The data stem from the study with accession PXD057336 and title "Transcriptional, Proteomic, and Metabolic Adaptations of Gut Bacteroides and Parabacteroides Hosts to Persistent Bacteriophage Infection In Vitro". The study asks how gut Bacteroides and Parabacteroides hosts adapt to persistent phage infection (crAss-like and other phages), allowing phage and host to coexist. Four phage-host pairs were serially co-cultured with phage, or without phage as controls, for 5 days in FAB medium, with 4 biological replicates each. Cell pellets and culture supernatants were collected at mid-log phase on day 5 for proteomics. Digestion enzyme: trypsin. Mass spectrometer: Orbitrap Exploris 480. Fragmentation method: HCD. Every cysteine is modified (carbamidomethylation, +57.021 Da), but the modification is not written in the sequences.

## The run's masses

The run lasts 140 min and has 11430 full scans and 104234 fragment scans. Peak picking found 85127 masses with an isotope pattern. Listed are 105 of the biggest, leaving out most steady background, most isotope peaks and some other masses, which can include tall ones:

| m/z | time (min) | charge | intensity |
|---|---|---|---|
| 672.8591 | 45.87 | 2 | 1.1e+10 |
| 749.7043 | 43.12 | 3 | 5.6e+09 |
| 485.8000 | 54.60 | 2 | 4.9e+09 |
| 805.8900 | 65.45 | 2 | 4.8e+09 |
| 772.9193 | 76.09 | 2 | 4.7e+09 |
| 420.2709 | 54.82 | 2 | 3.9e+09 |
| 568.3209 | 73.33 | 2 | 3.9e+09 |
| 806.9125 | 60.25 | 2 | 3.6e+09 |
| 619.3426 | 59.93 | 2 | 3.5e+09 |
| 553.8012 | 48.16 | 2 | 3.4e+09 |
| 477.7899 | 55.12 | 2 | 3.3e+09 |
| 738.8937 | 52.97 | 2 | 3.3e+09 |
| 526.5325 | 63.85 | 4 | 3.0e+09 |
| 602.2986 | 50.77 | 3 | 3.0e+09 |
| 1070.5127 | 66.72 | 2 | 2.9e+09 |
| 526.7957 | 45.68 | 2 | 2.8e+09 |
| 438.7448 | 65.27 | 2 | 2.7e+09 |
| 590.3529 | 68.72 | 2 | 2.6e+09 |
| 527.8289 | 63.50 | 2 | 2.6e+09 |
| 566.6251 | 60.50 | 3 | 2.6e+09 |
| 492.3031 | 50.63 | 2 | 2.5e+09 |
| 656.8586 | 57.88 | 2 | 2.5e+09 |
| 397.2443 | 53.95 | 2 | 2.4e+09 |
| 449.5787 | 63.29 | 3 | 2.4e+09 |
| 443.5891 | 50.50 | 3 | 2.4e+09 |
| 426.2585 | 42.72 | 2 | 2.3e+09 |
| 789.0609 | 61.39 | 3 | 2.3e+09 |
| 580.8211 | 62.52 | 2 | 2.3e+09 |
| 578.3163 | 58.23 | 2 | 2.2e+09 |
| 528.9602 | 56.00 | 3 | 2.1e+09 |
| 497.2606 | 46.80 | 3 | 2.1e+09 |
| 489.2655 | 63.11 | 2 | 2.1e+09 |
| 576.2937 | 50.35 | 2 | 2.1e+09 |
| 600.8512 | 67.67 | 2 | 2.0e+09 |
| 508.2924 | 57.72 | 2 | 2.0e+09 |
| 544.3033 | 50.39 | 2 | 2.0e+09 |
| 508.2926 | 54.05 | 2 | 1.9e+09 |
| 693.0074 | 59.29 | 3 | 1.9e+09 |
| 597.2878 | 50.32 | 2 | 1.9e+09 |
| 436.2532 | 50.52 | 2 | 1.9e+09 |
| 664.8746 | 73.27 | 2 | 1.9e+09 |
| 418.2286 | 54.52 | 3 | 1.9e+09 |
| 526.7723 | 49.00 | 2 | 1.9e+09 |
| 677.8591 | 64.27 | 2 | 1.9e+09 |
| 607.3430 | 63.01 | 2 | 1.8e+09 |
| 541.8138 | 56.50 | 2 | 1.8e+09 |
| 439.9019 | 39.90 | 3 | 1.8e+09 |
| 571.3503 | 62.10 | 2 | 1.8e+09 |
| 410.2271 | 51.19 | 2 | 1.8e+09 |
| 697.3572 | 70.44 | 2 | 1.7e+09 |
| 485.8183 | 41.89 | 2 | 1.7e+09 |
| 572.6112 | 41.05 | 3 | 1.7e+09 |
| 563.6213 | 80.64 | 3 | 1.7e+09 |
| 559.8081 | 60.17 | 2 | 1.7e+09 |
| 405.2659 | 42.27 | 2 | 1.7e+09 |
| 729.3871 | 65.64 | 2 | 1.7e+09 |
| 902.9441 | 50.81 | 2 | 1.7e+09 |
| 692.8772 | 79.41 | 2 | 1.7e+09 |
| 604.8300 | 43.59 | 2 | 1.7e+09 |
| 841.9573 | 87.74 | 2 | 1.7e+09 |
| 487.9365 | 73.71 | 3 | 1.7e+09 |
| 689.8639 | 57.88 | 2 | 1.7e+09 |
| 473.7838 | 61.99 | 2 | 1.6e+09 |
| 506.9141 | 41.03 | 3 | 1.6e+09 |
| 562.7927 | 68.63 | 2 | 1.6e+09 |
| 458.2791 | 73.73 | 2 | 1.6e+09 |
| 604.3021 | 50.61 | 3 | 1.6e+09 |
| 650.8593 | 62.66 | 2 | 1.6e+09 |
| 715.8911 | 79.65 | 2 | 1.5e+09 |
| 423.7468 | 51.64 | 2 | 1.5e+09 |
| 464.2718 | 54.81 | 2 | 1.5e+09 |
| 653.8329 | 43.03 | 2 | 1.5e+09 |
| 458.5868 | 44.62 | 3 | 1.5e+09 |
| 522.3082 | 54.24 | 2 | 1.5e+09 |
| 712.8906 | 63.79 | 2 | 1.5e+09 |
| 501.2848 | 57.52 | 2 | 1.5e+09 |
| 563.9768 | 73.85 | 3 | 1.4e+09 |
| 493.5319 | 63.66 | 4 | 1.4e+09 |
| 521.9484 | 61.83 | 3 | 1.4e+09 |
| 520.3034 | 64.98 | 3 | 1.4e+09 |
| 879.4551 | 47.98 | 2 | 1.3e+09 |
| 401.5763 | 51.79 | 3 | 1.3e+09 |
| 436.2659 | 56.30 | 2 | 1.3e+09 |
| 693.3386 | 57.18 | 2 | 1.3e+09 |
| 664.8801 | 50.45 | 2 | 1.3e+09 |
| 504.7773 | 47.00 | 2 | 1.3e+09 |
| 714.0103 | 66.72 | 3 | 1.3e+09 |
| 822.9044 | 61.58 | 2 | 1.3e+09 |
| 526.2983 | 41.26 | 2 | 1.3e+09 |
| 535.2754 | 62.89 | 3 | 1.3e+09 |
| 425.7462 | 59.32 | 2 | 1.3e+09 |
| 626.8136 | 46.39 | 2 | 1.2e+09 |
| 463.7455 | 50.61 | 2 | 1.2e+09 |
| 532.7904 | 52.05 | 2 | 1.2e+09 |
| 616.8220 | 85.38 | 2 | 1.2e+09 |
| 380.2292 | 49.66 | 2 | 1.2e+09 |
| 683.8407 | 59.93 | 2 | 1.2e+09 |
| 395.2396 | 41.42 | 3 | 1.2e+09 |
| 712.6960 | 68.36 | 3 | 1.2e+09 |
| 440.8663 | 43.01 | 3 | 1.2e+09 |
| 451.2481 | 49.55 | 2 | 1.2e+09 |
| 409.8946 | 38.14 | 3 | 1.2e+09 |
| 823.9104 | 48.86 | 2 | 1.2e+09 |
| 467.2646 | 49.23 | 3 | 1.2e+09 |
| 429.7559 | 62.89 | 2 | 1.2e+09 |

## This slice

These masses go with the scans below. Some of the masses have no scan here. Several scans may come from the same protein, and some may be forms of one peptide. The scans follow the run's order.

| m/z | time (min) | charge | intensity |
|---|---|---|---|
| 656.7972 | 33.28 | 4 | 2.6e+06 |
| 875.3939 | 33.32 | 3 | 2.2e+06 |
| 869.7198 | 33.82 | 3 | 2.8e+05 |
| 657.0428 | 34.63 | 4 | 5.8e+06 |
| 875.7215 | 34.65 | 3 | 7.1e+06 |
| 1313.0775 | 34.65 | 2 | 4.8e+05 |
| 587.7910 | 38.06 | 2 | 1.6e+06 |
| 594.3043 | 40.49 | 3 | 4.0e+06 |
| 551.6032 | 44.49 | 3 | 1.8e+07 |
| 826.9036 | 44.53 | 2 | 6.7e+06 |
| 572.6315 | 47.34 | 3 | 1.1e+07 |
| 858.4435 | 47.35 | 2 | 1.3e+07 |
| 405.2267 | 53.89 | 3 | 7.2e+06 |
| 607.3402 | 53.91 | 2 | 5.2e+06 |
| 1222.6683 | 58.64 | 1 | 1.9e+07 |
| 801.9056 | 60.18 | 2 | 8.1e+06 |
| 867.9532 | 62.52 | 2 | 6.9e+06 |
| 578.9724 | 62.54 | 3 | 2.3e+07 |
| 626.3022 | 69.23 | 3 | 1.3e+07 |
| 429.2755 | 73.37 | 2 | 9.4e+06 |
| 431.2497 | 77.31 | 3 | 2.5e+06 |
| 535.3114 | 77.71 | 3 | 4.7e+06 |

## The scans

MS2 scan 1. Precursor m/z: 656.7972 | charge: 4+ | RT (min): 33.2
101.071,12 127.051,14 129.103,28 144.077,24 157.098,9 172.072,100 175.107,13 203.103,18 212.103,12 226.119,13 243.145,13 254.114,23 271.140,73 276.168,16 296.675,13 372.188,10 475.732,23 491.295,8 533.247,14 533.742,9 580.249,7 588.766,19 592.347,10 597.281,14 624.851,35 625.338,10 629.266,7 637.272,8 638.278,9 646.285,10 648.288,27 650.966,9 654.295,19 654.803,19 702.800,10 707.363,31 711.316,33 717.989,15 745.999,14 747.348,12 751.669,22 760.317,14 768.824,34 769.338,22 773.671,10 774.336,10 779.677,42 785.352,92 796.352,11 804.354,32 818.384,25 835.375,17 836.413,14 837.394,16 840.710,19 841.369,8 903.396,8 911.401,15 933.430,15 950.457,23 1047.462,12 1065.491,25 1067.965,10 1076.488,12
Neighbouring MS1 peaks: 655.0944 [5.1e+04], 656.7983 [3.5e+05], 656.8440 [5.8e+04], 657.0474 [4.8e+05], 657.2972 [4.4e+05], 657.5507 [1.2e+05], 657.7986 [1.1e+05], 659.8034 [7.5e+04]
Peak assignments:
y2 +TR	276.17
y4 +SK	491.30
y5 +T	592.35
y5²⁺	296.68
y6 +D	707.36
y7 +E	836.41
y8 +N	950.46
y8²⁺	475.73
y9 +D	1065.49
y9²⁺	533.25
y10²⁺ +Q	597.28
y11²⁺ +N	654.30
y12²⁺ +N	711.32
y13²⁺ +D	768.82
y14²⁺ +A	804.35
y16²⁺ +DV	911.40
y19²⁺ +SDK	1076.49
y19³⁺	717.99
y20³⁺ +T	751.67
y21³⁺ +T	785.35
y22³⁺ +V	818.38
y23³⁺ +G	837.39
b2 +NG	172.07
b3 +V	271.14
b4 +T	372.19
y8-NH3	933.43
y9-H2O	1047.46
y10-NH3²⁺	588.77
y12-NH3²⁺	702.80
y13-NH3²⁺	760.32
y19-NH3²⁺	1067.97
b3-NH3	254.11
a2	144.08
a3	243.15
int. GV-CO	129.10
int. GV	157.10
int. TT-CO	175.11
int. TT	203.10
imm(Q)	101.07
Peptide call: NGVTTSDKDVADNNQDNEDTSKTR - firm, 99%
From: Tetratricopeptide repeat protein (DW712_01200, A0A414LL25, Bacteroides intestinalis)

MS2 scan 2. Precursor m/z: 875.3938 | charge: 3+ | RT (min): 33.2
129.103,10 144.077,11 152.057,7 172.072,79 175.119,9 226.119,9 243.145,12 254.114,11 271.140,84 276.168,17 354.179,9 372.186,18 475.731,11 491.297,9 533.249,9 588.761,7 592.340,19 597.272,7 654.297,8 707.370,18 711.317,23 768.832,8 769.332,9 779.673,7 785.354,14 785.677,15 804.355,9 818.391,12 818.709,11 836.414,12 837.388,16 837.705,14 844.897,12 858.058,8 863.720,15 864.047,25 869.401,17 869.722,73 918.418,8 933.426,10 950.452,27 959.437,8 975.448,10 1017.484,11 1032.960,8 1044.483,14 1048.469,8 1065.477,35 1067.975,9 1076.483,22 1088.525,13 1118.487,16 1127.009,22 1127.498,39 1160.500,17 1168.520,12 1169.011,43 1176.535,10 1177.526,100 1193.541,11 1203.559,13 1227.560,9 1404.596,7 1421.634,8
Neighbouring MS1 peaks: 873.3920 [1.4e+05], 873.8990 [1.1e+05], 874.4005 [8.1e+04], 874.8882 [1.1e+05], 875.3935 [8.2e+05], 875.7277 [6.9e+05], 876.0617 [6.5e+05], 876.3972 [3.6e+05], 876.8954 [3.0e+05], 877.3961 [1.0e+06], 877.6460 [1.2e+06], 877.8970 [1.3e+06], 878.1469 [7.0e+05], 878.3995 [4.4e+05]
Same neutral mass as scan 1, in a different charge state and at about the same time. The peaks in common include scan 1's y9²⁺, y10²⁺, y11²⁺, y12²⁺, y13²⁺, y14²⁺, y19²⁺ and y21³⁺.
Peak assignments:
y1 +R	175.12
y2 +T	276.17
y4 +SK	491.30
y5 +T	592.34
y6 +D	707.37
y7 +E	836.41
y8 +N	950.45
y8²⁺	475.73
y9 +D	1065.48
y9²⁺	533.25
y10 +Q	1193.54
y10²⁺	597.27
y11²⁺ +N	654.30
y12 +N	1421.63
y12²⁺	711.32
y13²⁺ +D	768.83
y14²⁺ +A	804.36
y17²⁺ +KDV	975.45
y18²⁺ +D	1032.96
y19²⁺ +S	1076.48
y20²⁺ +T	1127.01
y21²⁺ +T	1177.53
y21³⁺	785.35
b2 +NG	172.07
b3 +V	271.14
b4 +T	372.19
b9	918.42
b10 +V	1017.48
b11 +A	1088.53
b12 +D	1203.56
y7-H2O	818.39
y8-NH3	933.43
y9-NH3	1048.47
y10-NH3	1176.54
y10-NH3²⁺	588.76
y12-NH3	1404.60
y19-NH3²⁺	1067.98
y20-NH3²⁺	1118.49
y21-H2O²⁺	1168.52
y21-NH3²⁺	1169.01
b3-NH3	254.11
b4-H2O	354.18
a2	144.08
a3	243.15
precursor-H2O³⁺	869.40
precursor-NH3³⁺	869.72
y13²⁺ M+1	769.33
Peptide call: NGVTTSDKDVADNNQDNEDTSKTR - firm, 99%
From: Tetratricopeptide repeat protein (DW712_01200, A0A414LL25, Bacteroides intestinalis)

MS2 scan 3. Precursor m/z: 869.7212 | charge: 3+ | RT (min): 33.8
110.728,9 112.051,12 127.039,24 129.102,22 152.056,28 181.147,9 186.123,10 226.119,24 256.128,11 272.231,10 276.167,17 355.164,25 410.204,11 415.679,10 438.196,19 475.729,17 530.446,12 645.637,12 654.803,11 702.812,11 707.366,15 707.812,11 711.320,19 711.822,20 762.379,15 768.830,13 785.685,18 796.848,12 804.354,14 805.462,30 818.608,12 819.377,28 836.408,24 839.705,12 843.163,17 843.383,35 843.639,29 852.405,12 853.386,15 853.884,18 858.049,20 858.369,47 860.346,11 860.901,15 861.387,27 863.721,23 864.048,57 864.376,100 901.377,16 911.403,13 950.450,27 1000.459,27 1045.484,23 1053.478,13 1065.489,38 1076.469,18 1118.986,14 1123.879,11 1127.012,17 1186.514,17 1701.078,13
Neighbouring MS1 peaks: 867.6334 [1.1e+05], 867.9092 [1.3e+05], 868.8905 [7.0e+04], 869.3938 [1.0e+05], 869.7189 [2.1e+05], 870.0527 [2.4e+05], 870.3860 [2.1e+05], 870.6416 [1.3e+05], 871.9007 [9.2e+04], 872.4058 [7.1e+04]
Relative to scan 2, the neutral mass is about 17.02 Da lighter. Recurring here: that scan's y8, y8²⁺, y9, y12²⁺, y13²⁺, y14²⁺, y19²⁺ and y20²⁺. Moved by the same mass: that scan's b4 to 355.16, b10 to 1000.46, b12 to 1186.51.
Peak assignments:
y2 +TR	276.17
y6	707.37
y7 +E	836.41
y8 +N	950.45
y8²⁺	475.73
y9 +D	1065.49
y12²⁺ +NNQ	711.32
y13²⁺ +D	768.83
y14²⁺ +A	804.35
y15²⁺ +V	853.88
y16²⁺ +D	911.40
y19²⁺ +SDK	1076.47
y20²⁺ +T	1127.01
b4	355.16
b9	901.38
b10 +V	1000.46
b12 +AD	1186.51
b14²⁺ +NN	707.81
y7-NH3	819.38
y7-NH3²⁺	410.20
y12-NH3²⁺	702.81
b5-H2O	438.20
b11-H2O	1053.48
a3	226.12
precursor-H2O³⁺	863.72
precursor-NH3³⁺	864.05
y12²⁺ M+1	711.82
precursor-NH3³⁺ M+1	864.38
Peptide call: N[Ammonia-loss]GVTTSDKDVADNNQDNEDTSKTR - fair, 70%
From: Tetratricopeptide repeat protein (DW712_01200, A0A414LL25, Bacteroides intestinalis), if the peptide is right

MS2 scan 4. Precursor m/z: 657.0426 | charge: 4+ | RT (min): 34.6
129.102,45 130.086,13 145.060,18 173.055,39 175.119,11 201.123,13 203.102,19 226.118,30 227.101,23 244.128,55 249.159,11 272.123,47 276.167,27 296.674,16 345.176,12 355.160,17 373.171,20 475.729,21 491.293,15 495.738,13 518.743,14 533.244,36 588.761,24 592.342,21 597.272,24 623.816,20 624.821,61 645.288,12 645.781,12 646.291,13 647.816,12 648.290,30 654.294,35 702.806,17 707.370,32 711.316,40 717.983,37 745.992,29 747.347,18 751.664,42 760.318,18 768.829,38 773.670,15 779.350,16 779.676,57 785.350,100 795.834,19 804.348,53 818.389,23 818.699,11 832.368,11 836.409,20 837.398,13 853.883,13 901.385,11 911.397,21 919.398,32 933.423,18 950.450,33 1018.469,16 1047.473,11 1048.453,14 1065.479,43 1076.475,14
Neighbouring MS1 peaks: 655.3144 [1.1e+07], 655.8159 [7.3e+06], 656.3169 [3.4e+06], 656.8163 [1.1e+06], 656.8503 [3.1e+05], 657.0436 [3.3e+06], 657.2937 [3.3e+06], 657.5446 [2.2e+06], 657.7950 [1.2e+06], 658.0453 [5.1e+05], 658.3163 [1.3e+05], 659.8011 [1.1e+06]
Relative to scan 1, this peptide measures about 0.98 Da heavier. Recurring here: scan 1's y12²⁺, y13²⁺, y14²⁺, y16²⁺, y19²⁺, y19³⁺, y20³⁺ and y21³⁺. Shifted by that mass: that scan's b2 to 173.06, b3 to 272.12, b4 to 373.17.
Peak assignments:
y1 +R	175.12
y2 +T	276.17
y4 +SK	491.29
y5 +T	592.34
y5²⁺	296.67
y6 +D	707.37
y7 +E	836.41
y8 +N	950.45
y8²⁺	475.73
y9 +D	1065.48
y9²⁺	533.24
y10²⁺ +Q	597.27
y11²⁺ +N	654.29
y12²⁺ +N	711.32
y13²⁺ +D	768.83
y14²⁺ +A	804.35
y15²⁺ +V	853.88
y16²⁺ +D	911.40
y19²⁺ +SDK	1076.48
y19³⁺	717.98
y20³⁺ +T	751.66
y21³⁺ +T	785.35
b2 +N[Deamidated]G	173.06
b3 +V	272.12
b4 +T	373.17
b9	919.40
b10 +V	1018.47
y8-NH3	933.42
y9-H2O	1047.47
y9-NH3	1048.45
y10-NH3²⁺	588.76
y11-H2O²⁺	645.29
y11-NH3²⁺	645.78
y12-NH3²⁺	702.81
y13-NH3²⁺	760.32
y14-NH3²⁺	795.83
b4-H2O	355.16
b9-H2O	901.39
a2	145.06
a3	244.13
a4	345.18
int. VT	201.12
int. TT	203.10
Peptide call: N[Deamidated]GVTTSDKDVADNNQDNEDTSKTR - firm, 98%
From: Tetratricopeptide repeat protein (DW712_01200, A0A414LL25, Bacteroides intestinalis)

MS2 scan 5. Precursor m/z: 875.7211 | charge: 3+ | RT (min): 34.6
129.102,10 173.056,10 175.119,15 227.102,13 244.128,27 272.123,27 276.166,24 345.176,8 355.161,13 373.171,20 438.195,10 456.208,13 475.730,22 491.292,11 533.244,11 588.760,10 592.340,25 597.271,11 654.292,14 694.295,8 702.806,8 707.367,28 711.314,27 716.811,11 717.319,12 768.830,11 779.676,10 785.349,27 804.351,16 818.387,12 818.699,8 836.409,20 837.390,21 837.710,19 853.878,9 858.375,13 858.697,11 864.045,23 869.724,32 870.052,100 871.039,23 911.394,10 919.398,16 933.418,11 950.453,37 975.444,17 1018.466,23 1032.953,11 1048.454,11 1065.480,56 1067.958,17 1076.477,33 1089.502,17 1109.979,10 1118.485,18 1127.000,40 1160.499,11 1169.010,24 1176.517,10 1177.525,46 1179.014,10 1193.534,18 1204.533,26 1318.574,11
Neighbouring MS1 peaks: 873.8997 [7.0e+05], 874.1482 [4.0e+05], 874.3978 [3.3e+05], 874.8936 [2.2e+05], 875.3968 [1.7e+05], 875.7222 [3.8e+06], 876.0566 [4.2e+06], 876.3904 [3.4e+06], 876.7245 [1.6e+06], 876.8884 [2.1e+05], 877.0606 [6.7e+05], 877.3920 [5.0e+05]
Same neutral mass as scan 4, at another charge and at about the same time. Recurring here: that scan's y11²⁺, y12²⁺, y13²⁺, y14²⁺, y15²⁺, y16²⁺, y19²⁺ and y21³⁺.
Peak assignments:
y1 +R	175.12
y2 +T	276.17
y4 +SK	491.29
y5 +T	592.34
y6 +D	707.37
y7 +E	836.41
y8 +N	950.45
y8²⁺	475.73
y9 +D	1065.48
y9²⁺	533.24
y10 +Q	1193.53
y10²⁺	597.27
y11²⁺ +N	654.29
y12²⁺ +N	711.31
y13²⁺ +D	768.83
y14²⁺ +A	804.35
y15²⁺ +V	853.88
y16²⁺ +D	911.39
y17²⁺ +K	975.44
y18²⁺ +D	1032.95
y19²⁺ +S	1076.48
y20²⁺ +T	1127.00
y21²⁺ +T	1177.53
y21³⁺	785.35
b2 +N[Deamidated]G	173.06
b3 +V	272.12
b4 +T	373.17
b9	919.40
b10 +V	1018.47
b11 +A	1089.50
b12 +D	1204.53
b13 +N	1318.57
b14²⁺ +N	716.81
y8-NH3	933.42
y9-NH3	1048.45
y10-NH3	1176.52
y10-NH3²⁺	588.76
y12-NH3²⁺	702.81
y19-NH3²⁺	1067.96
y20-NH3²⁺	1118.49
y21-NH3²⁺	1169.01
b4-H2O	355.16
b5-H2O	456.21
a3	244.13
a4	345.18
precursor-H2O³⁺	869.72
precursor-NH3³⁺	870.05
b14²⁺ M+1	717.32
Peptide call: N[Deamidated]GVTTSDKDVADNNQDNEDTSKTR - firm, 99%
From: Tetratricopeptide repeat protein (DW712_01200, A0A414LL25, Bacteroides intestinalis)

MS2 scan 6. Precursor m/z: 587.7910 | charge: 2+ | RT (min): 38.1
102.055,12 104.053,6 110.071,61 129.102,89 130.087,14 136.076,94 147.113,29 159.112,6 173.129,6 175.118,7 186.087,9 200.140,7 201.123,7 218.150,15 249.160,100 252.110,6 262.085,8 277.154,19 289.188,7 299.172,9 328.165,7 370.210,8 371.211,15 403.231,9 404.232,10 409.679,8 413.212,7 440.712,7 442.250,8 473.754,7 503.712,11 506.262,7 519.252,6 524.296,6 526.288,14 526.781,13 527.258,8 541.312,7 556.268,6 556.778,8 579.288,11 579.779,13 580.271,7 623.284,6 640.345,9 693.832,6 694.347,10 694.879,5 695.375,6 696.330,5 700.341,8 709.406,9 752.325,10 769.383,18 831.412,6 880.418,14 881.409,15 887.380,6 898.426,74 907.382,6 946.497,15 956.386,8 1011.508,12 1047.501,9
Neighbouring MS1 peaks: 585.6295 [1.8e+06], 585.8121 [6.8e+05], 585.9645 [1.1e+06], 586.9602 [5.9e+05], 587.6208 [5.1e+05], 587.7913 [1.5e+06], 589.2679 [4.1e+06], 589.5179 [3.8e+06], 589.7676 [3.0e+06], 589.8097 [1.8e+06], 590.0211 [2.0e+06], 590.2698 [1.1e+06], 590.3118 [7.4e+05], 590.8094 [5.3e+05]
Peak assignments:
y1 +K	147.11
y3 +HE	413.21
y4 +N	527.26
y5 +L	640.35
y6 +E	769.38
y7 +E	898.43
y8 +I	1011.51
y8²⁺	506.26
b2 +YI	277.15
y1-H2O	129.10
y1-NH3	130.09
y7-H2O	880.42
y7-H2O²⁺	440.71
b7-H2O	881.41
a2	249.16
int. NH	252.11
imm(E)	102.06
imm(H)	110.07
imm(Y)	136.08
Peptide call: YIEELNHEK - firm, 99%
From: Tetratricopeptide repeat protein (DW712_01200, A0A414LL25, Bacteroides intestinalis)

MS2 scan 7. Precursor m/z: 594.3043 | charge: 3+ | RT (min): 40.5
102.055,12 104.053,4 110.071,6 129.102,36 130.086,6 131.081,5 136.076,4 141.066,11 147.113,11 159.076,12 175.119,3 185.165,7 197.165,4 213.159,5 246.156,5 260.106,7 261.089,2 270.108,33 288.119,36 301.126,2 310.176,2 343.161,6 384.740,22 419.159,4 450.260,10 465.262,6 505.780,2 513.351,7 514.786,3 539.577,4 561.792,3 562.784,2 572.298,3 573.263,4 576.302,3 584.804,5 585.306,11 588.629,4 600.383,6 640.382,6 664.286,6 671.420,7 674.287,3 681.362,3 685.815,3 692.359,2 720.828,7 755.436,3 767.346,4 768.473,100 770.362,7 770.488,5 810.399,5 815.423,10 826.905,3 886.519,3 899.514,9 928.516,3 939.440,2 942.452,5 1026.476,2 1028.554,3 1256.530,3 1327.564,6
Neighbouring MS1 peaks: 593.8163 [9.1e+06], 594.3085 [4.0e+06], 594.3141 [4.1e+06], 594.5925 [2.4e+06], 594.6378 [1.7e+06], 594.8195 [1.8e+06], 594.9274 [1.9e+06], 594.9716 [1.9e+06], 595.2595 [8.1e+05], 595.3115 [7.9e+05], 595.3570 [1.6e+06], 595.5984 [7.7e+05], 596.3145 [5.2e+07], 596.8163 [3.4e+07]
Peak assignments:
y1 +K	147.11
y2 +Y	310.18
y5 +DQK	681.36
y6 +E	810.40
y7 +E	939.44
y8 +S	1026.48
y10 +DD	1256.53
y11 +A	1327.56
y11²⁺	664.29
y12²⁺ +I	720.83
y13²⁺ +V	770.36
y14²⁺ +I	826.91
b7	755.44
y1-H2O	129.10
y1-NH3	130.09
precursor-NH3³⁺	588.63
imm(E)	102.06
imm(Y)	136.08
Peptide call: KIVIADDSEEDQKYK - good, 90%
From: Tetratricopeptide repeat protein (DW712_01200, A0A414LL25, Bacteroides intestinalis)
Apparently also in the isolation window: GTEMPASPIRK (2+), giving b2 159.08, b3 288.12, b4 419.16, y4 513.35, y5 600.38, y6 671.42, y7 768.47, y8 899.51, y9 1028.55

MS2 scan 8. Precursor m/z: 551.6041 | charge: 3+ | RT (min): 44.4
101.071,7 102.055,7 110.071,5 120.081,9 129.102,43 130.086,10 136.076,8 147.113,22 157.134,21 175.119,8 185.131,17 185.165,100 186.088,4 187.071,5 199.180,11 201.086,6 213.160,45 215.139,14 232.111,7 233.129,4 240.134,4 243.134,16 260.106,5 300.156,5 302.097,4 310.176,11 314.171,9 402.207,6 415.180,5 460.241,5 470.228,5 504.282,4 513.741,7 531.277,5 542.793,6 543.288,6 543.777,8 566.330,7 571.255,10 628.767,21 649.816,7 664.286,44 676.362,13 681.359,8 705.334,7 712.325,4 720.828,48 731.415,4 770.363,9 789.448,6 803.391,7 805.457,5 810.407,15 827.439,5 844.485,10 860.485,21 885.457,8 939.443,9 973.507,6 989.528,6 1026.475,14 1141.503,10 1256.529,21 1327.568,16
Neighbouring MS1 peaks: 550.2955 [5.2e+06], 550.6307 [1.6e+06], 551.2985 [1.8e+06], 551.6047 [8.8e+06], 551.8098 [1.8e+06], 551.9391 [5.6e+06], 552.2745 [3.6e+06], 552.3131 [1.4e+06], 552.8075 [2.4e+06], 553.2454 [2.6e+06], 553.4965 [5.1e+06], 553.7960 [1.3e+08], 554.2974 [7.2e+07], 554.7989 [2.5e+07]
Against scan 7, this peptide measures about 128.10 Da lighter. Shared peaks include scan 7's y6, y7, y8, y10, y11, y11²⁺, y12²⁺ and y13²⁺.
Peak assignments:
y1 +K	147.11
y2 +Y	310.18
y4 +QK	566.33
y5 +D	681.36
y6 +E	810.41
y7 +E	939.44
y7²⁺	470.23
y8 +S	1026.48
y8²⁺	513.74
y9 +D	1141.50
y9²⁺	571.26
y10 +D	1256.53
y10²⁺	628.77
y11 +A	1327.57
y11²⁺	664.29
y12²⁺ +I	720.83
y13²⁺ +V	770.36
b2 +IV	213.16
y1-H2O	129.10
y1-NH3	130.09
a2	185.17
int. AD	187.07
int. IAD	300.16
int. ADD	302.10
int. IADD	415.18
imm(Q)	101.07
imm(E)	102.06
imm(Y)	136.08
Peptide call: IVIADDSEEDQKYK - firm, 99%
From: Tetratricopeptide repeat protein (DW712_01200, A0A414LL25, Bacteroides intestinalis)

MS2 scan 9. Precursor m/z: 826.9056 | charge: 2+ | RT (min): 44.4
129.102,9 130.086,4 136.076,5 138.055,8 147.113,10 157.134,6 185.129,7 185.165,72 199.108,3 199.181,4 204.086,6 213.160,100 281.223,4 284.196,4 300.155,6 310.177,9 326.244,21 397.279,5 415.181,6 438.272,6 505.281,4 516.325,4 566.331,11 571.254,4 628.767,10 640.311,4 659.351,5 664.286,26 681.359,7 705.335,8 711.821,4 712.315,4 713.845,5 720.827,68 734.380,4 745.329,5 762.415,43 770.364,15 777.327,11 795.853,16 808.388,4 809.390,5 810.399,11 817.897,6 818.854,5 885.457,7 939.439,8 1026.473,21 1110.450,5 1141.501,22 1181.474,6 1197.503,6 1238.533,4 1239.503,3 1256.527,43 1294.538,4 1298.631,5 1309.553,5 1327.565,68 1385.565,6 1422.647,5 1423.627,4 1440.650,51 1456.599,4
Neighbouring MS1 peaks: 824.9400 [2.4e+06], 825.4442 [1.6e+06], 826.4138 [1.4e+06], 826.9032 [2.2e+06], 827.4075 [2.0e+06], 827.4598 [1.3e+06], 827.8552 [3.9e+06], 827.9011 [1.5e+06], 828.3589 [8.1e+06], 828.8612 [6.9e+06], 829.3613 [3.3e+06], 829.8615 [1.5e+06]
Same neutral mass as scan 8, at another charge and at about the same time. Recurring here: scan 8's y9, y9²⁺, y10, y10²⁺, y11, y11²⁺, y12²⁺ and y13²⁺.
Peak assignments:
y1 +K	147.11
y2 +Y	310.18
y3 +K	438.27
y4 +Q	566.33
y5 +D	681.36
y6 +E	810.40
y7 +E	939.44
y8 +S	1026.47
y9 +D	1141.50
y9²⁺	571.25
y10 +D	1256.53
y10²⁺	628.77
y11 +A	1327.57
y11²⁺	664.29
y12 +I	1440.65
y12²⁺	720.83
y13²⁺ +V	770.36
b2 +IV	213.16
b3 +I	326.24
b4 +A	397.28
y1-H2O	129.10
y1-NH3	130.09
y10-NH3	1239.50
y11-H2O	1309.55
y12-H2O	1422.65
y12-NH3	1423.63
y12-H2O²⁺	711.82
y12-NH3²⁺	712.32
a2	185.17
precursor-H2O²⁺	817.90
int. IA-CO	157.13
int. IA	185.13
int. VIA	284.20
int. IAD	300.16
int. IADD	415.18
imm(Y)	136.08
Peptide call: IVIADDSEEDQKYK - firm, 99%
From: Tetratricopeptide repeat protein (DW712_01200, A0A414LL25, Bacteroides intestinalis)

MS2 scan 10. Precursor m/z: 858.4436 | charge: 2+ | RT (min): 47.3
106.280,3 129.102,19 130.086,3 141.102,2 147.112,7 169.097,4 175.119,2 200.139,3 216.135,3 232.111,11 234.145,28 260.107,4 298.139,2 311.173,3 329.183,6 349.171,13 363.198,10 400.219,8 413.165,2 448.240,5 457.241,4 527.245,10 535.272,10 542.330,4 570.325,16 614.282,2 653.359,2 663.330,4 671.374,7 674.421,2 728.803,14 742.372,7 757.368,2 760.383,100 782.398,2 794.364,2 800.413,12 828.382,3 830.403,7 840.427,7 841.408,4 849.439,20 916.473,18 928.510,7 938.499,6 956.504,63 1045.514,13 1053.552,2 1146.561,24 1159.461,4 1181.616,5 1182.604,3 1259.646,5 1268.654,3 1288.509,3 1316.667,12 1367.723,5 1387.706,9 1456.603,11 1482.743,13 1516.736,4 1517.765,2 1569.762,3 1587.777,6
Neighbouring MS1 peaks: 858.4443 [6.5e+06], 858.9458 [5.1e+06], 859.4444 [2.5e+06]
Peak assignments:
y1 +K	147.11
y2 +S	234.15
y3 +D	349.17
y4 +V	448.24
y5 +S	535.27
y7 +GA	663.33
y8 +P	760.38
y10 +GV	916.47
y11 +E	1045.51
y12 +T	1146.56
y13 +L	1259.65
y14 +G	1316.67
y15 +A	1387.71
y16 +E	1516.74
y17 +A	1587.78
b2 +KA	200.14
b3 +E	329.18
b4 +A	400.22
b5 +G	457.24
b6 +L	570.33
b7 +T	671.37
b8 +E	800.41
b10 +GV	956.50
b11 +P	1053.55
b13 +GA	1181.62
b14 +S	1268.65
b15 +V	1367.72
b16 +D	1482.74
b17 +S	1569.76
y1-H2O	129.10
y1-NH3	130.09
y2-H2O	216.14
y8-H2O	742.37
b3-H2O	311.17
b7-H2O	653.36
b8-H2O	782.40
b10-H2O	938.50
a6	542.33
a10	928.51
precursor-H2O²⁺	849.44
int. PGASVD	527.25
Peptide call: KAEAGLTEGVPGASVDSK - firm, 99%
From: Tetratricopeptide repeat protein (DW712_01200, A0A414LL25, Bacteroides intestinalis)

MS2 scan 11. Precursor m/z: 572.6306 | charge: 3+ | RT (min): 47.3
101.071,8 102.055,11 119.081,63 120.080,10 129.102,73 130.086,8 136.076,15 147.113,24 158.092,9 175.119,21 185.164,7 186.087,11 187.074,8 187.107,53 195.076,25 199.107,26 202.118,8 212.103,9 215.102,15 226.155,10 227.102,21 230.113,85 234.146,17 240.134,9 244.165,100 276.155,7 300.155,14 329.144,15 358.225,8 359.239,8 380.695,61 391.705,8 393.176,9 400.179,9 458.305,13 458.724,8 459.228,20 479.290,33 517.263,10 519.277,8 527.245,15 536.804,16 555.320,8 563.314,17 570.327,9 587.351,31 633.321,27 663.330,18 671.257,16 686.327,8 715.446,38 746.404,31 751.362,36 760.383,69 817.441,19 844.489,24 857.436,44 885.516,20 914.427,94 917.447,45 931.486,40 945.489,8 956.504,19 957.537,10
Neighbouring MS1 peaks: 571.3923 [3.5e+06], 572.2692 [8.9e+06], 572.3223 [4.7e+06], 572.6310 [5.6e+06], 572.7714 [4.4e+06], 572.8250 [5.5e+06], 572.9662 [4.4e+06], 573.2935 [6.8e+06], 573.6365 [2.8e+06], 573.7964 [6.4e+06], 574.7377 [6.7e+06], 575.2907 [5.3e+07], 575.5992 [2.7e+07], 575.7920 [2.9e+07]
Same neutral mass as scan 10, in a different charge state and at about the same time. The peaks in common include that scan's b6, b10, y1, y2, y7 and y8.
Peak assignments:
y1 +K	147.11
y2 +S	234.15
y7	663.33
y8 +P	760.38
y8²⁺	380.70
b6	570.33
b9 +TEG	857.44
b10 +V	956.50
y1-H2O	129.10
y1-NH3	130.09
y5-H2O	517.26
b8-H2O²⁺	391.71
imm(E)	102.06
Peptide call: KAEAGLTEGVPGASVDSK - good, 90%
From: Tetratricopeptide repeat protein (DW712_01200, A0A414LL25, Bacteroides intestinalis)
Apparently also in the isolation window: DVNALNGESVK (2+), giving b2 215.10, b3 329.14, b4 400.18, y5 519.28, y6 633.32, y7 746.40, y8 817.44, y9 931.49

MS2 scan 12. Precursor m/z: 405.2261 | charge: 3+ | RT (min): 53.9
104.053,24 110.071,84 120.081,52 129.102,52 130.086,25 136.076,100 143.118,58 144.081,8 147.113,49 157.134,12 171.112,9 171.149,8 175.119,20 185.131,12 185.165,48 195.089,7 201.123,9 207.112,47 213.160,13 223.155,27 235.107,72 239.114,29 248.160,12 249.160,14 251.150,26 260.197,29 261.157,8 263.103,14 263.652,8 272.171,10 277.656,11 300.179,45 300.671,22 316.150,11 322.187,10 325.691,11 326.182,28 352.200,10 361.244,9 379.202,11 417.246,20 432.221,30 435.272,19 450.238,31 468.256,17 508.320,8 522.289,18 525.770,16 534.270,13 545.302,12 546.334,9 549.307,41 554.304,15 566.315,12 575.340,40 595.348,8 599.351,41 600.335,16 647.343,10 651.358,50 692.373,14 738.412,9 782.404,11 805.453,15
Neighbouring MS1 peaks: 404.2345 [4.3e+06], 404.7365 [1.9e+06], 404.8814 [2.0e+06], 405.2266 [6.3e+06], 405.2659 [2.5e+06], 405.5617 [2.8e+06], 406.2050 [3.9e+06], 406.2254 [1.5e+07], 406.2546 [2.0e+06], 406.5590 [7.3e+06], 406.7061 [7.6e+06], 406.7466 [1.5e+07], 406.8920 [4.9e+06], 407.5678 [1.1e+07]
Peak assignments:
y1 +K	147.11
y2 +N	261.16
y4 +GN	432.22
y5 +L	545.30
y6 +F	692.37
y7 +I	805.45
y9²⁺ +TH	522.29
b2 +GL	171.11
y1-H2O	129.10
y1-NH3	130.09
b6-H2O	651.36
b6-H2O²⁺	326.18
b9-H2O²⁺	468.26
b10-NH3²⁺	525.77
a2	143.12
int. LTH	352.20
imm(H)	110.07
imm(F)	120.08
Peptide call: GLTHIFLGNNK - firm, 99%
From: Tetratricopeptide repeat protein (DW712_01200, A0A414LL25, Bacteroides intestinalis)
Apparently also in the isolation window: HLAIMPHLER (3+), giving y1 175.12, b2 251.15, b3 322.19, y3 417.25, b4 435.27, y4 554.30, b5 566.32

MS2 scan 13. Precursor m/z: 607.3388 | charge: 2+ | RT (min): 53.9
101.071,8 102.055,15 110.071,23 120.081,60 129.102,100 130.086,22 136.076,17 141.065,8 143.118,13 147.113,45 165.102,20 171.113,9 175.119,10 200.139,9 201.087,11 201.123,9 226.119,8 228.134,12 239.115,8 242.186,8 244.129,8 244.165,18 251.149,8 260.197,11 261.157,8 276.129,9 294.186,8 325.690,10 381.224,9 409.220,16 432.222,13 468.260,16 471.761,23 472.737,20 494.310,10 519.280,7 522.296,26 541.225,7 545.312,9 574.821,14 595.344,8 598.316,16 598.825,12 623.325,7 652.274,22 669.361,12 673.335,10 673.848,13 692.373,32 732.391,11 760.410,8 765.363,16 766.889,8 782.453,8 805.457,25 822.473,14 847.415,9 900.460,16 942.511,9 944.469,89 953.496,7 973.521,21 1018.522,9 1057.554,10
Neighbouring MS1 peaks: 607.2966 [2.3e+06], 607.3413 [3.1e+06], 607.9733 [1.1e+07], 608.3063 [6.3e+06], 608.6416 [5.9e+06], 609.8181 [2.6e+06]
Same neutral mass as scan 12, in a different charge state and at about the same time. Recurring here: that scan's b2, y1, y2, y4, y5, y6 and y7.
Peak assignments:
y1 +K	147.11
y2 +N	261.16
y4 +GN	432.22
y5 +L	545.31
y6 +F	692.37
y7 +I	805.46
y8 +H	942.51
y8²⁺	471.76
b2 +GL	171.11
b4 +TH	409.22
b5 +I	522.30
b6 +F	669.36
b7 +L	782.45
y1-H2O	129.10
y1-NH3	130.09
y2-NH3	244.13
b9-H2O²⁺	468.26
a2	143.12
a3	244.17
a4	381.22
a5	494.31
precursor-NH3²⁺	598.83
imm(H)	110.07
imm(F)	120.08
Peptide call: GLTHIFLGNNK - firm, 99%
From: Tetratricopeptide repeat protein (DW712_01200, A0A414LL25, Bacteroides intestinalis)
Apparently also in the isolation window: FQQTM[Oxidation]ILPDNVDKEK (3+), giving y4 519.28, b5 652.27, y6 732.39, b6 765.36, y7 847.42, y8 944.47, y9 1057.55

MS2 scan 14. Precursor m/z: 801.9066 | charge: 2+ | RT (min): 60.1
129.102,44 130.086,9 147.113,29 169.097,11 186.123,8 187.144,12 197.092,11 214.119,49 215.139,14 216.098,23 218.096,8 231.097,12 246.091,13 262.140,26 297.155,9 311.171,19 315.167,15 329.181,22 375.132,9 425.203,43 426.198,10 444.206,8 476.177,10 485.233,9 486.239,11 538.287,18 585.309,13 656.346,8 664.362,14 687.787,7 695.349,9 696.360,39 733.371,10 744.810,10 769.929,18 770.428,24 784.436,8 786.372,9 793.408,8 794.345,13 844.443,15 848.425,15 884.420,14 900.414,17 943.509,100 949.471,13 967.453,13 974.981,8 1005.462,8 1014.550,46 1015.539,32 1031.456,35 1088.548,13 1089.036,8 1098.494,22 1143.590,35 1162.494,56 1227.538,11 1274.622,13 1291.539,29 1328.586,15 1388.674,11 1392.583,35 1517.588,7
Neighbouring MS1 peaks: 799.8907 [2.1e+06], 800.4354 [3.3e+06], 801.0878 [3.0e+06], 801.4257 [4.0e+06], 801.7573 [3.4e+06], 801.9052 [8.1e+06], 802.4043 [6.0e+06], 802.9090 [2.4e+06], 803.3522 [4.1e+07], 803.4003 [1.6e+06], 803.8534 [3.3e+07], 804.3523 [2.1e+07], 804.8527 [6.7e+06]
Peak assignments:
y1 +K	147.11
y6	733.37
y8 +PL	943.51
y9 +A	1014.55
y10 +E	1143.59
y11 +M	1274.62
y12 +N	1388.67
b2 +IT	215.14
b3 +N	329.18
y1-H2O	129.10
y1-NH3	130.09
b3-H2O	311.17
a2	187.14
int. NME	375.13
int. TNME	476.18
Peptide call: ITNMEAPLTEEQVK - firm, 99%
From: Tetratricopeptide repeat protein (DW712_01200, A0A414LL25, Bacteroides intestinalis)

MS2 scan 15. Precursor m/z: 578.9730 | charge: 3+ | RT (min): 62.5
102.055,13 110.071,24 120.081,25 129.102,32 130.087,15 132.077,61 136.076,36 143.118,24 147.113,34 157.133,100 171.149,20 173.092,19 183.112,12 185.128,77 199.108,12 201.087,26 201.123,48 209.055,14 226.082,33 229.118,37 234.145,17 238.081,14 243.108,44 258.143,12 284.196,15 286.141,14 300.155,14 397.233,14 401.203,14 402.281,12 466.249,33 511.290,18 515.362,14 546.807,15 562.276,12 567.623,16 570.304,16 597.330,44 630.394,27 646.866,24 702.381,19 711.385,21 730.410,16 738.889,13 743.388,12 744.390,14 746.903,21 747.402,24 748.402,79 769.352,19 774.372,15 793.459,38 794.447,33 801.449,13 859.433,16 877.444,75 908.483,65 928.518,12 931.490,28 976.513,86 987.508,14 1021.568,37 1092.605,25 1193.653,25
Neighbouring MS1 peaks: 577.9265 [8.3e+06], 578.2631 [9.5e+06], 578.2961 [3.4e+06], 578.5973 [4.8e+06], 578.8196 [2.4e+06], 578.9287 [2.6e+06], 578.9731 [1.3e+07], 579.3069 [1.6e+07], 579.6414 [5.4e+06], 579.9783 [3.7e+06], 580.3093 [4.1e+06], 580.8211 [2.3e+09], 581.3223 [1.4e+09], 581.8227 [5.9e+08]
Peak assignments:
y1 +K	147.11
y3 +VR	402.28
y4 +I	515.36
y5 +D	630.39
y6 +Y	793.46
y6²⁺	397.23
y7 +D	908.48
y8 +L	1021.57
y8²⁺	511.29
y9 +A	1092.61
y9²⁺	546.81
y10 +T	1193.65
y10²⁺	597.33
y11²⁺ +V	646.87
y12²⁺ +E	711.39
y13²⁺ +A	746.90
b2 +NQ	243.11
y1-H2O	129.10
y1-NH3	130.09
y12-H2O²⁺	702.38
b2-NH3	226.08
int. AEV	300.16
int. AEVT	401.20
imm(E)	102.06
imm(Y)	136.08
y13²⁺ M+1	747.40
Peptide call: NQAEVTALDYDIVRK - firm, 99%
From: Tetratricopeptide repeat protein (DW712_01200, A0A414LL25, Bacteroides intestinalis)

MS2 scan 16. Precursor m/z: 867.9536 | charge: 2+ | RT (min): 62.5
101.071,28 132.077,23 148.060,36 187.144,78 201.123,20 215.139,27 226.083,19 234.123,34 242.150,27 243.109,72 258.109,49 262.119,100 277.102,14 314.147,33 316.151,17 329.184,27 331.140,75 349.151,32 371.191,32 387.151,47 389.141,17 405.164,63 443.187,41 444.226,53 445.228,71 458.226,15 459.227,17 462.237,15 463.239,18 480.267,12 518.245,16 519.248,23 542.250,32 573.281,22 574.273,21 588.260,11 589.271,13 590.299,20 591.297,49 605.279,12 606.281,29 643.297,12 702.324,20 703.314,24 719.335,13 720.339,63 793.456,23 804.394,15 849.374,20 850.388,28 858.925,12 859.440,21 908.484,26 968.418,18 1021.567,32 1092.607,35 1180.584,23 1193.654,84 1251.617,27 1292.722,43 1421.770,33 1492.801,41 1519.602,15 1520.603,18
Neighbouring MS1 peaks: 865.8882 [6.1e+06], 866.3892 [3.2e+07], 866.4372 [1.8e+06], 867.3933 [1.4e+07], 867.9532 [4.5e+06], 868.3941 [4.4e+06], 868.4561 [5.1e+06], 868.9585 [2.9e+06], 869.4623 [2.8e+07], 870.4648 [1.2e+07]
The same neutral mass as scan 15, in a different charge state and at about the same time. Shared peaks include that scan's b2, y6, y7, y8, y9 and y10.
Peak assignments:
y6	793.46
y7 +D	908.48
y8 +L	1021.57
y9 +A	1092.61
y10 +T	1193.65
y11 +V	1292.72
y12 +E	1421.77
y13 +A	1492.80
b2 +NQ	243.11
b3 +A	314.15
b4 +E	443.19
b2-NH3	226.08
precursor-NH3²⁺	859.44
imm(Q)	101.07
Peptide call: NQAEVTALDYDIVRK - firm, 99%
From: Tetratricopeptide repeat protein (DW712_01200, A0A414LL25, Bacteroides intestinalis)

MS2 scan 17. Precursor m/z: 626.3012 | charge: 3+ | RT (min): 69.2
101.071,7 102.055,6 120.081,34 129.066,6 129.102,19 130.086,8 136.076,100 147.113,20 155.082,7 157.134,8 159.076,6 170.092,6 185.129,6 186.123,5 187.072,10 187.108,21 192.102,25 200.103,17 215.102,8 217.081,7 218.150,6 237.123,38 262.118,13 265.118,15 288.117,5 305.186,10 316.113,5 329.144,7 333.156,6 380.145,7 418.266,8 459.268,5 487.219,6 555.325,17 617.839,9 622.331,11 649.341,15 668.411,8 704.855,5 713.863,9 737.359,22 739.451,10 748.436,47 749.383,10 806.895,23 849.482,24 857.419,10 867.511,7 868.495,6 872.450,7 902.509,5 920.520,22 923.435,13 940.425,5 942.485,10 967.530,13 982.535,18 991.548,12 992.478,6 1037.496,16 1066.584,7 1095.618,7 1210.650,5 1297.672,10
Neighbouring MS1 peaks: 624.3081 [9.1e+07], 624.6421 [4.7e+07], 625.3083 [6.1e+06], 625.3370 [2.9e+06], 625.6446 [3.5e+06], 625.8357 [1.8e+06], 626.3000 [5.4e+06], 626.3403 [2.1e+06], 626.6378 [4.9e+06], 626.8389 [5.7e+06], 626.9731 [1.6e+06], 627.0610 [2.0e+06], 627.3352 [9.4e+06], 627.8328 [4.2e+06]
Peak assignments:
y1 +K	147.11
y2 +A	218.15
y3 +S	305.19
y4 +L	418.27
y5 +H	555.33
y6 +I	668.41
y7 +A	739.45
y8 +Q	867.51
y9 +D	982.54
y10 +L	1095.62
y11 +D	1210.65
y12 +S	1297.67
y12²⁺	649.34
y13²⁺ +E	713.86
y14²⁺ +A	749.38
y15²⁺ +D	806.90
y16²⁺ +T	857.42
b2 +YT	265.12
b3 +D	380.15
y1-H2O	129.10
y1-NH3	130.09
y13-H2O²⁺	704.86
a2	237.12
int. AI-CO	157.13
int. SA	159.08
int. AI	185.13
int. DA	187.07
int. QA	200.10
int. TD	217.08
int. TDA	288.12
int. DAE	316.11
imm(Q)	101.07
imm(E)	102.06
imm(Y)	136.08
Peptide call: YTDAESDLDQAIHLSAK - firm, 99%
From: Tetratricopeptide repeat protein (DW712_01200, A0A414LL25, Bacteroides intestinalis)
Apparently also in the isolation window: DVNWDYVQGR (2+), giving b2 215.10, b3 329.14, y4 459.27, y5 622.33, y6 737.36, y7 923.44

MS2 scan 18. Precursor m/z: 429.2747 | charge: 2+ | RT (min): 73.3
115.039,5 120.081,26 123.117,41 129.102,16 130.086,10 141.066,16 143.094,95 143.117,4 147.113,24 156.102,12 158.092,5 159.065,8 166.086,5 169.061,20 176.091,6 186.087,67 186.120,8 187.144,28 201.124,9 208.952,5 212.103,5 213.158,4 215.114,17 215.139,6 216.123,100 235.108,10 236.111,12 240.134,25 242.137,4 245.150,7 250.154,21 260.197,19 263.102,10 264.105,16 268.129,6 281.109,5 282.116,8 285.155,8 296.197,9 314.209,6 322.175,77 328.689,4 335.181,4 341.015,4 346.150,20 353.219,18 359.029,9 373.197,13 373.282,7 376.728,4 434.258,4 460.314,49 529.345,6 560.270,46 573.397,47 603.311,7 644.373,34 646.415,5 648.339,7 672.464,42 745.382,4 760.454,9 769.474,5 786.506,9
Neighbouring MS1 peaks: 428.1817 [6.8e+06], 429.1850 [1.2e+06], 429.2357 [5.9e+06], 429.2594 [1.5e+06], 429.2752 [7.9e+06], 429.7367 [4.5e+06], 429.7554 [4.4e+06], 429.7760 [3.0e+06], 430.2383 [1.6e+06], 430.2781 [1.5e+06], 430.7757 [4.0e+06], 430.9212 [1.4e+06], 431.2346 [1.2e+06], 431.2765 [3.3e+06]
Peak assignments:
y1 +K	147.11
y2 +L	260.20
y3 +L	373.28
y4 +S	460.31
y5 +L	573.40
y6 +V	672.46
y7 +N	786.51
b2 +AN	186.09
b3 +V	285.16
y1-H2O	129.10
y1-NH3	130.09
y7-NH3	769.47
b2-NH3	169.06
b3-NH3	268.13
a2	158.09
int. LSL-H2O	296.20
int. LSL	314.21
Peptide call: ANVLSLLK - firm, 99%
From: Tetratricopeptide repeat protein (DW712_01200, A0A414LL25, Bacteroides intestinalis)

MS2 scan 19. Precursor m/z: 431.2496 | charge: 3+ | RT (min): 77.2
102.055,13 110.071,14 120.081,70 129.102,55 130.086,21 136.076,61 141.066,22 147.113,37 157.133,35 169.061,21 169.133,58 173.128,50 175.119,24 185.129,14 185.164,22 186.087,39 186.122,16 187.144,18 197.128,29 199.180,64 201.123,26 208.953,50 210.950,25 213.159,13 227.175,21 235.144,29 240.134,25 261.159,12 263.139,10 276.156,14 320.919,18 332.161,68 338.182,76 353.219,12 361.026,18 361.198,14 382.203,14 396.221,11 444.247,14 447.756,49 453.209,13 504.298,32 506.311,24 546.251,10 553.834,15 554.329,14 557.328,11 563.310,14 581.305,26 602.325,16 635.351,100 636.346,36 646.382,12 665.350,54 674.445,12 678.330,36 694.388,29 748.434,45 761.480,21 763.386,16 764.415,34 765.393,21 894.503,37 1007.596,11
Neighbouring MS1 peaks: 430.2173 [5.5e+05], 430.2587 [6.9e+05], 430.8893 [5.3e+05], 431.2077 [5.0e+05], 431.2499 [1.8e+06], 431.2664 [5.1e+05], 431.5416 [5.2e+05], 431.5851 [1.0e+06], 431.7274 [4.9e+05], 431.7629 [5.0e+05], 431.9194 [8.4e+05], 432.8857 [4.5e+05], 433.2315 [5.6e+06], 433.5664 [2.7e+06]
Relative to scan 18, the neutral mass is about 434.19 Da heavier. The peaks in common include that scan's b2. Moved by the same mass: scan 18's y1 to 581.31 (y4 here), y2 to 694.39 (y5 here), y4 to 894.50 (y7 here), y5 to 1007.60 (y8 here).
Peak assignments:
y1 +R	175.12
y2 +Y	338.18
y3 +D	453.21
y4 +K	581.31
y5 +L	694.39
y7 +SL	894.50
y7²⁺	447.76
y8 +L	1007.60
y8²⁺	504.30
y9²⁺ +V	553.83
b2 +AN	186.09
b2-NH3	169.06
imm(Y)	136.08
Peptide call: ANVLSLLKDYR - firm, 99%
From: Tetratricopeptide repeat protein (DW712_01200, A0A414LL25, Bacteroides intestinalis)

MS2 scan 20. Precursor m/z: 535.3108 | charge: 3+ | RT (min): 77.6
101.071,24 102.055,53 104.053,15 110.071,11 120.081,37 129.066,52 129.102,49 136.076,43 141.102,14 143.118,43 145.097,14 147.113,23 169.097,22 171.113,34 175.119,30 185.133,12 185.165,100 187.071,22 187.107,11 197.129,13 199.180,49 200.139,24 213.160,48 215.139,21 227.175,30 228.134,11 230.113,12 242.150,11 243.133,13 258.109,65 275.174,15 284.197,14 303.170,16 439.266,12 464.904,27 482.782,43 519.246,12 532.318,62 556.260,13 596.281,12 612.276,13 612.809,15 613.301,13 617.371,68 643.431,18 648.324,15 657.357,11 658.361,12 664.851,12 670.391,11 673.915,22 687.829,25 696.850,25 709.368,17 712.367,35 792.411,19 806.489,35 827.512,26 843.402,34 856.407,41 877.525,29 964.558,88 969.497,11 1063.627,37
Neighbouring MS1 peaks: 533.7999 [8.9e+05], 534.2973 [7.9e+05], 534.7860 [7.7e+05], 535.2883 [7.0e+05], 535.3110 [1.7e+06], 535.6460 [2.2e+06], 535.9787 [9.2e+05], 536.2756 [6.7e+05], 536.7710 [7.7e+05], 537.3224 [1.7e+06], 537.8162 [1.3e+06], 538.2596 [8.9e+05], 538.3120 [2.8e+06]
Peak assignments:
y1 +R	175.12
y5	643.43
y6 +Y	806.49
y7 +A	877.53
y7²⁺	439.27
y8 +S	964.56
y8²⁺	482.78
y9 +V	1063.63
y9²⁺	532.32
y11²⁺ +GI	617.37
y12²⁺ +L	673.92
b2 +AG	129.07
b3 +E	258.11
y3-NH3²⁺	200.14
a2	101.07
a3	230.11
int. LGI	284.20
imm(E)	102.06
imm(Y)	136.08
Peptide call: AGELGIVSAYNIIKR - firm, 99%
From: Tetratricopeptide repeat protein (DW712_01200, A0A414LL25, Bacteroides intestinalis)

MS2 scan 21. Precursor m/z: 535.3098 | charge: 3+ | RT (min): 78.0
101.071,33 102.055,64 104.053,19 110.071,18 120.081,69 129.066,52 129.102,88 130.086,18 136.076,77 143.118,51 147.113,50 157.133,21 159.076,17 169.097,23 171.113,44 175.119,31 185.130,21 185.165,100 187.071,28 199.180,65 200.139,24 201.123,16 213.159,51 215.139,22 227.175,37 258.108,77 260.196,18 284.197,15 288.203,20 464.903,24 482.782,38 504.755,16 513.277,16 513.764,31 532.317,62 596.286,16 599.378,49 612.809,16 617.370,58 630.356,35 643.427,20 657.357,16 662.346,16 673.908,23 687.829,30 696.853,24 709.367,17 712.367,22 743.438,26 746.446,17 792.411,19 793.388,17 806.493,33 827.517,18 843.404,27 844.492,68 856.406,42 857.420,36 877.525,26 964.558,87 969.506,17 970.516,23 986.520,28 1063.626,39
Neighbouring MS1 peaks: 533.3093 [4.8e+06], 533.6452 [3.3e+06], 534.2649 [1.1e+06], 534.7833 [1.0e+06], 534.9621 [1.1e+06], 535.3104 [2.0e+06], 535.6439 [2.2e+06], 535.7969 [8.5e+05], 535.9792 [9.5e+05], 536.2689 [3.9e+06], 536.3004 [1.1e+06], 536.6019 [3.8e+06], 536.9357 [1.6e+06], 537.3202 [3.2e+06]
The same precursor as scan 20 and at about the same time. The peaks in common include that scan's y6, y7, y8, y8²⁺, y9, y9²⁺, y11²⁺ and y12²⁺.
Peak assignments:
y1 +R	175.12
y5	643.43
y6 +Y	806.49
y7 +A	877.53
y8 +S	964.56
y8²⁺	482.78
y9 +V	1063.63
y9²⁺	532.32
y11²⁺ +GI	617.37
y12²⁺ +L	673.91
b2 +AG	129.07
b3 +E	258.11
y3-NH3²⁺	200.14
a2	101.07
int. LGI	284.20
imm(E)	102.06
imm(Y)	136.08
Peptide call: AGELGIVSAYNIIKR - firm, 98%
From: Tetratricopeptide repeat protein (DW712_01200, A0A414LL25, Bacteroides intestinalis)

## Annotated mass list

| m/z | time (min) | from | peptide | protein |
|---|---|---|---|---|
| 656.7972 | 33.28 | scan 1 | NGVTTSDKDVADNNQDNEDTSKTR | Tetratricopeptide repeat protein (A0A414LL25) |
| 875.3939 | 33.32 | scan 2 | NGVTTSDKDVADNNQDNEDTSKTR | Tetratricopeptide repeat protein (A0A414LL25) |
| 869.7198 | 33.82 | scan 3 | N[Ammonia-loss]GVTTSDKDVADNNQDNEDTSKTR (uncertain) | Tetratricopeptide repeat protein (A0A414LL25), if the peptide is right |
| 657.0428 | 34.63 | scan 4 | N[Deamidated]GVTTSDKDVADNNQDNEDTSKTR | Tetratricopeptide repeat protein (A0A414LL25) |
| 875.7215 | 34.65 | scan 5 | N[Deamidated]GVTTSDKDVADNNQDNEDTSKTR | Tetratricopeptide repeat protein (A0A414LL25) |
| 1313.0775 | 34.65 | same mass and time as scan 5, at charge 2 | N[Deamidated]GVTTSDKDVADNNQDNEDTSKTR | Tetratricopeptide repeat protein (A0A414LL25) |
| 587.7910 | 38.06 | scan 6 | YIEELNHEK | Tetratricopeptide repeat protein (A0A414LL25) |
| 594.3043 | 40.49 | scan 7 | KIVIADDSEEDQKYK | Tetratricopeptide repeat protein (A0A414LL25) |
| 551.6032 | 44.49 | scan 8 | IVIADDSEEDQKYK | Tetratricopeptide repeat protein (A0A414LL25) |
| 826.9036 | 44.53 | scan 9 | IVIADDSEEDQKYK | Tetratricopeptide repeat protein (A0A414LL25) |
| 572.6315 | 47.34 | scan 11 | KAEAGLTEGVPGASVDSK | Tetratricopeptide repeat protein (A0A414LL25) |
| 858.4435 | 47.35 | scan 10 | KAEAGLTEGVPGASVDSK | Tetratricopeptide repeat protein (A0A414LL25) |
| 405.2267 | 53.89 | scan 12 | GLTHIFLGNNK | Tetratricopeptide repeat protein (A0A414LL25) |
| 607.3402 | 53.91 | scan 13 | GLTHIFLGNNK | Tetratricopeptide repeat protein (A0A414LL25) |
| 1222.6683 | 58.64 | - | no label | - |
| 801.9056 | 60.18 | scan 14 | ITNMEAPLTEEQVK | Tetratricopeptide repeat protein (A0A414LL25) |
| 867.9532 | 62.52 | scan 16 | NQAEVTALDYDIVRK | Tetratricopeptide repeat protein (A0A414LL25) |
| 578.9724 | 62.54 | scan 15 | NQAEVTALDYDIVRK | Tetratricopeptide repeat protein (A0A414LL25) |
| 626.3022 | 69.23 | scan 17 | YTDAESDLDQAIHLSAK | Tetratricopeptide repeat protein (A0A414LL25) |
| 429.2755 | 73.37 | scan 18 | ANVLSLLK | Tetratricopeptide repeat protein (A0A414LL25) |
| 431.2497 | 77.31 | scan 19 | ANVLSLLKDYR | Tetratricopeptide repeat protein (A0A414LL25) |
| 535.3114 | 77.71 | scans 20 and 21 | AGELGIVSAYNIIKR | Tetratricopeptide repeat protein (A0A414LL25) |

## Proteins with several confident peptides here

- Scans 1, 2, 4, 5, 6, 7, 8, 9, 10, 11, 12, 13, 14, 15, 16, 17, 18, 19, 20 and 21: 12 peptides of Tetratricopeptide repeat protein (DW712_01200, A0A414LL25, Bacteroides intestinalis). These scans cover residues 208-224, 363-386, 398-412, 452-460, 468-481, 553-585, 605-615, 639-649 and 658-672 of its 678 residues. Scan 3 may belong here too.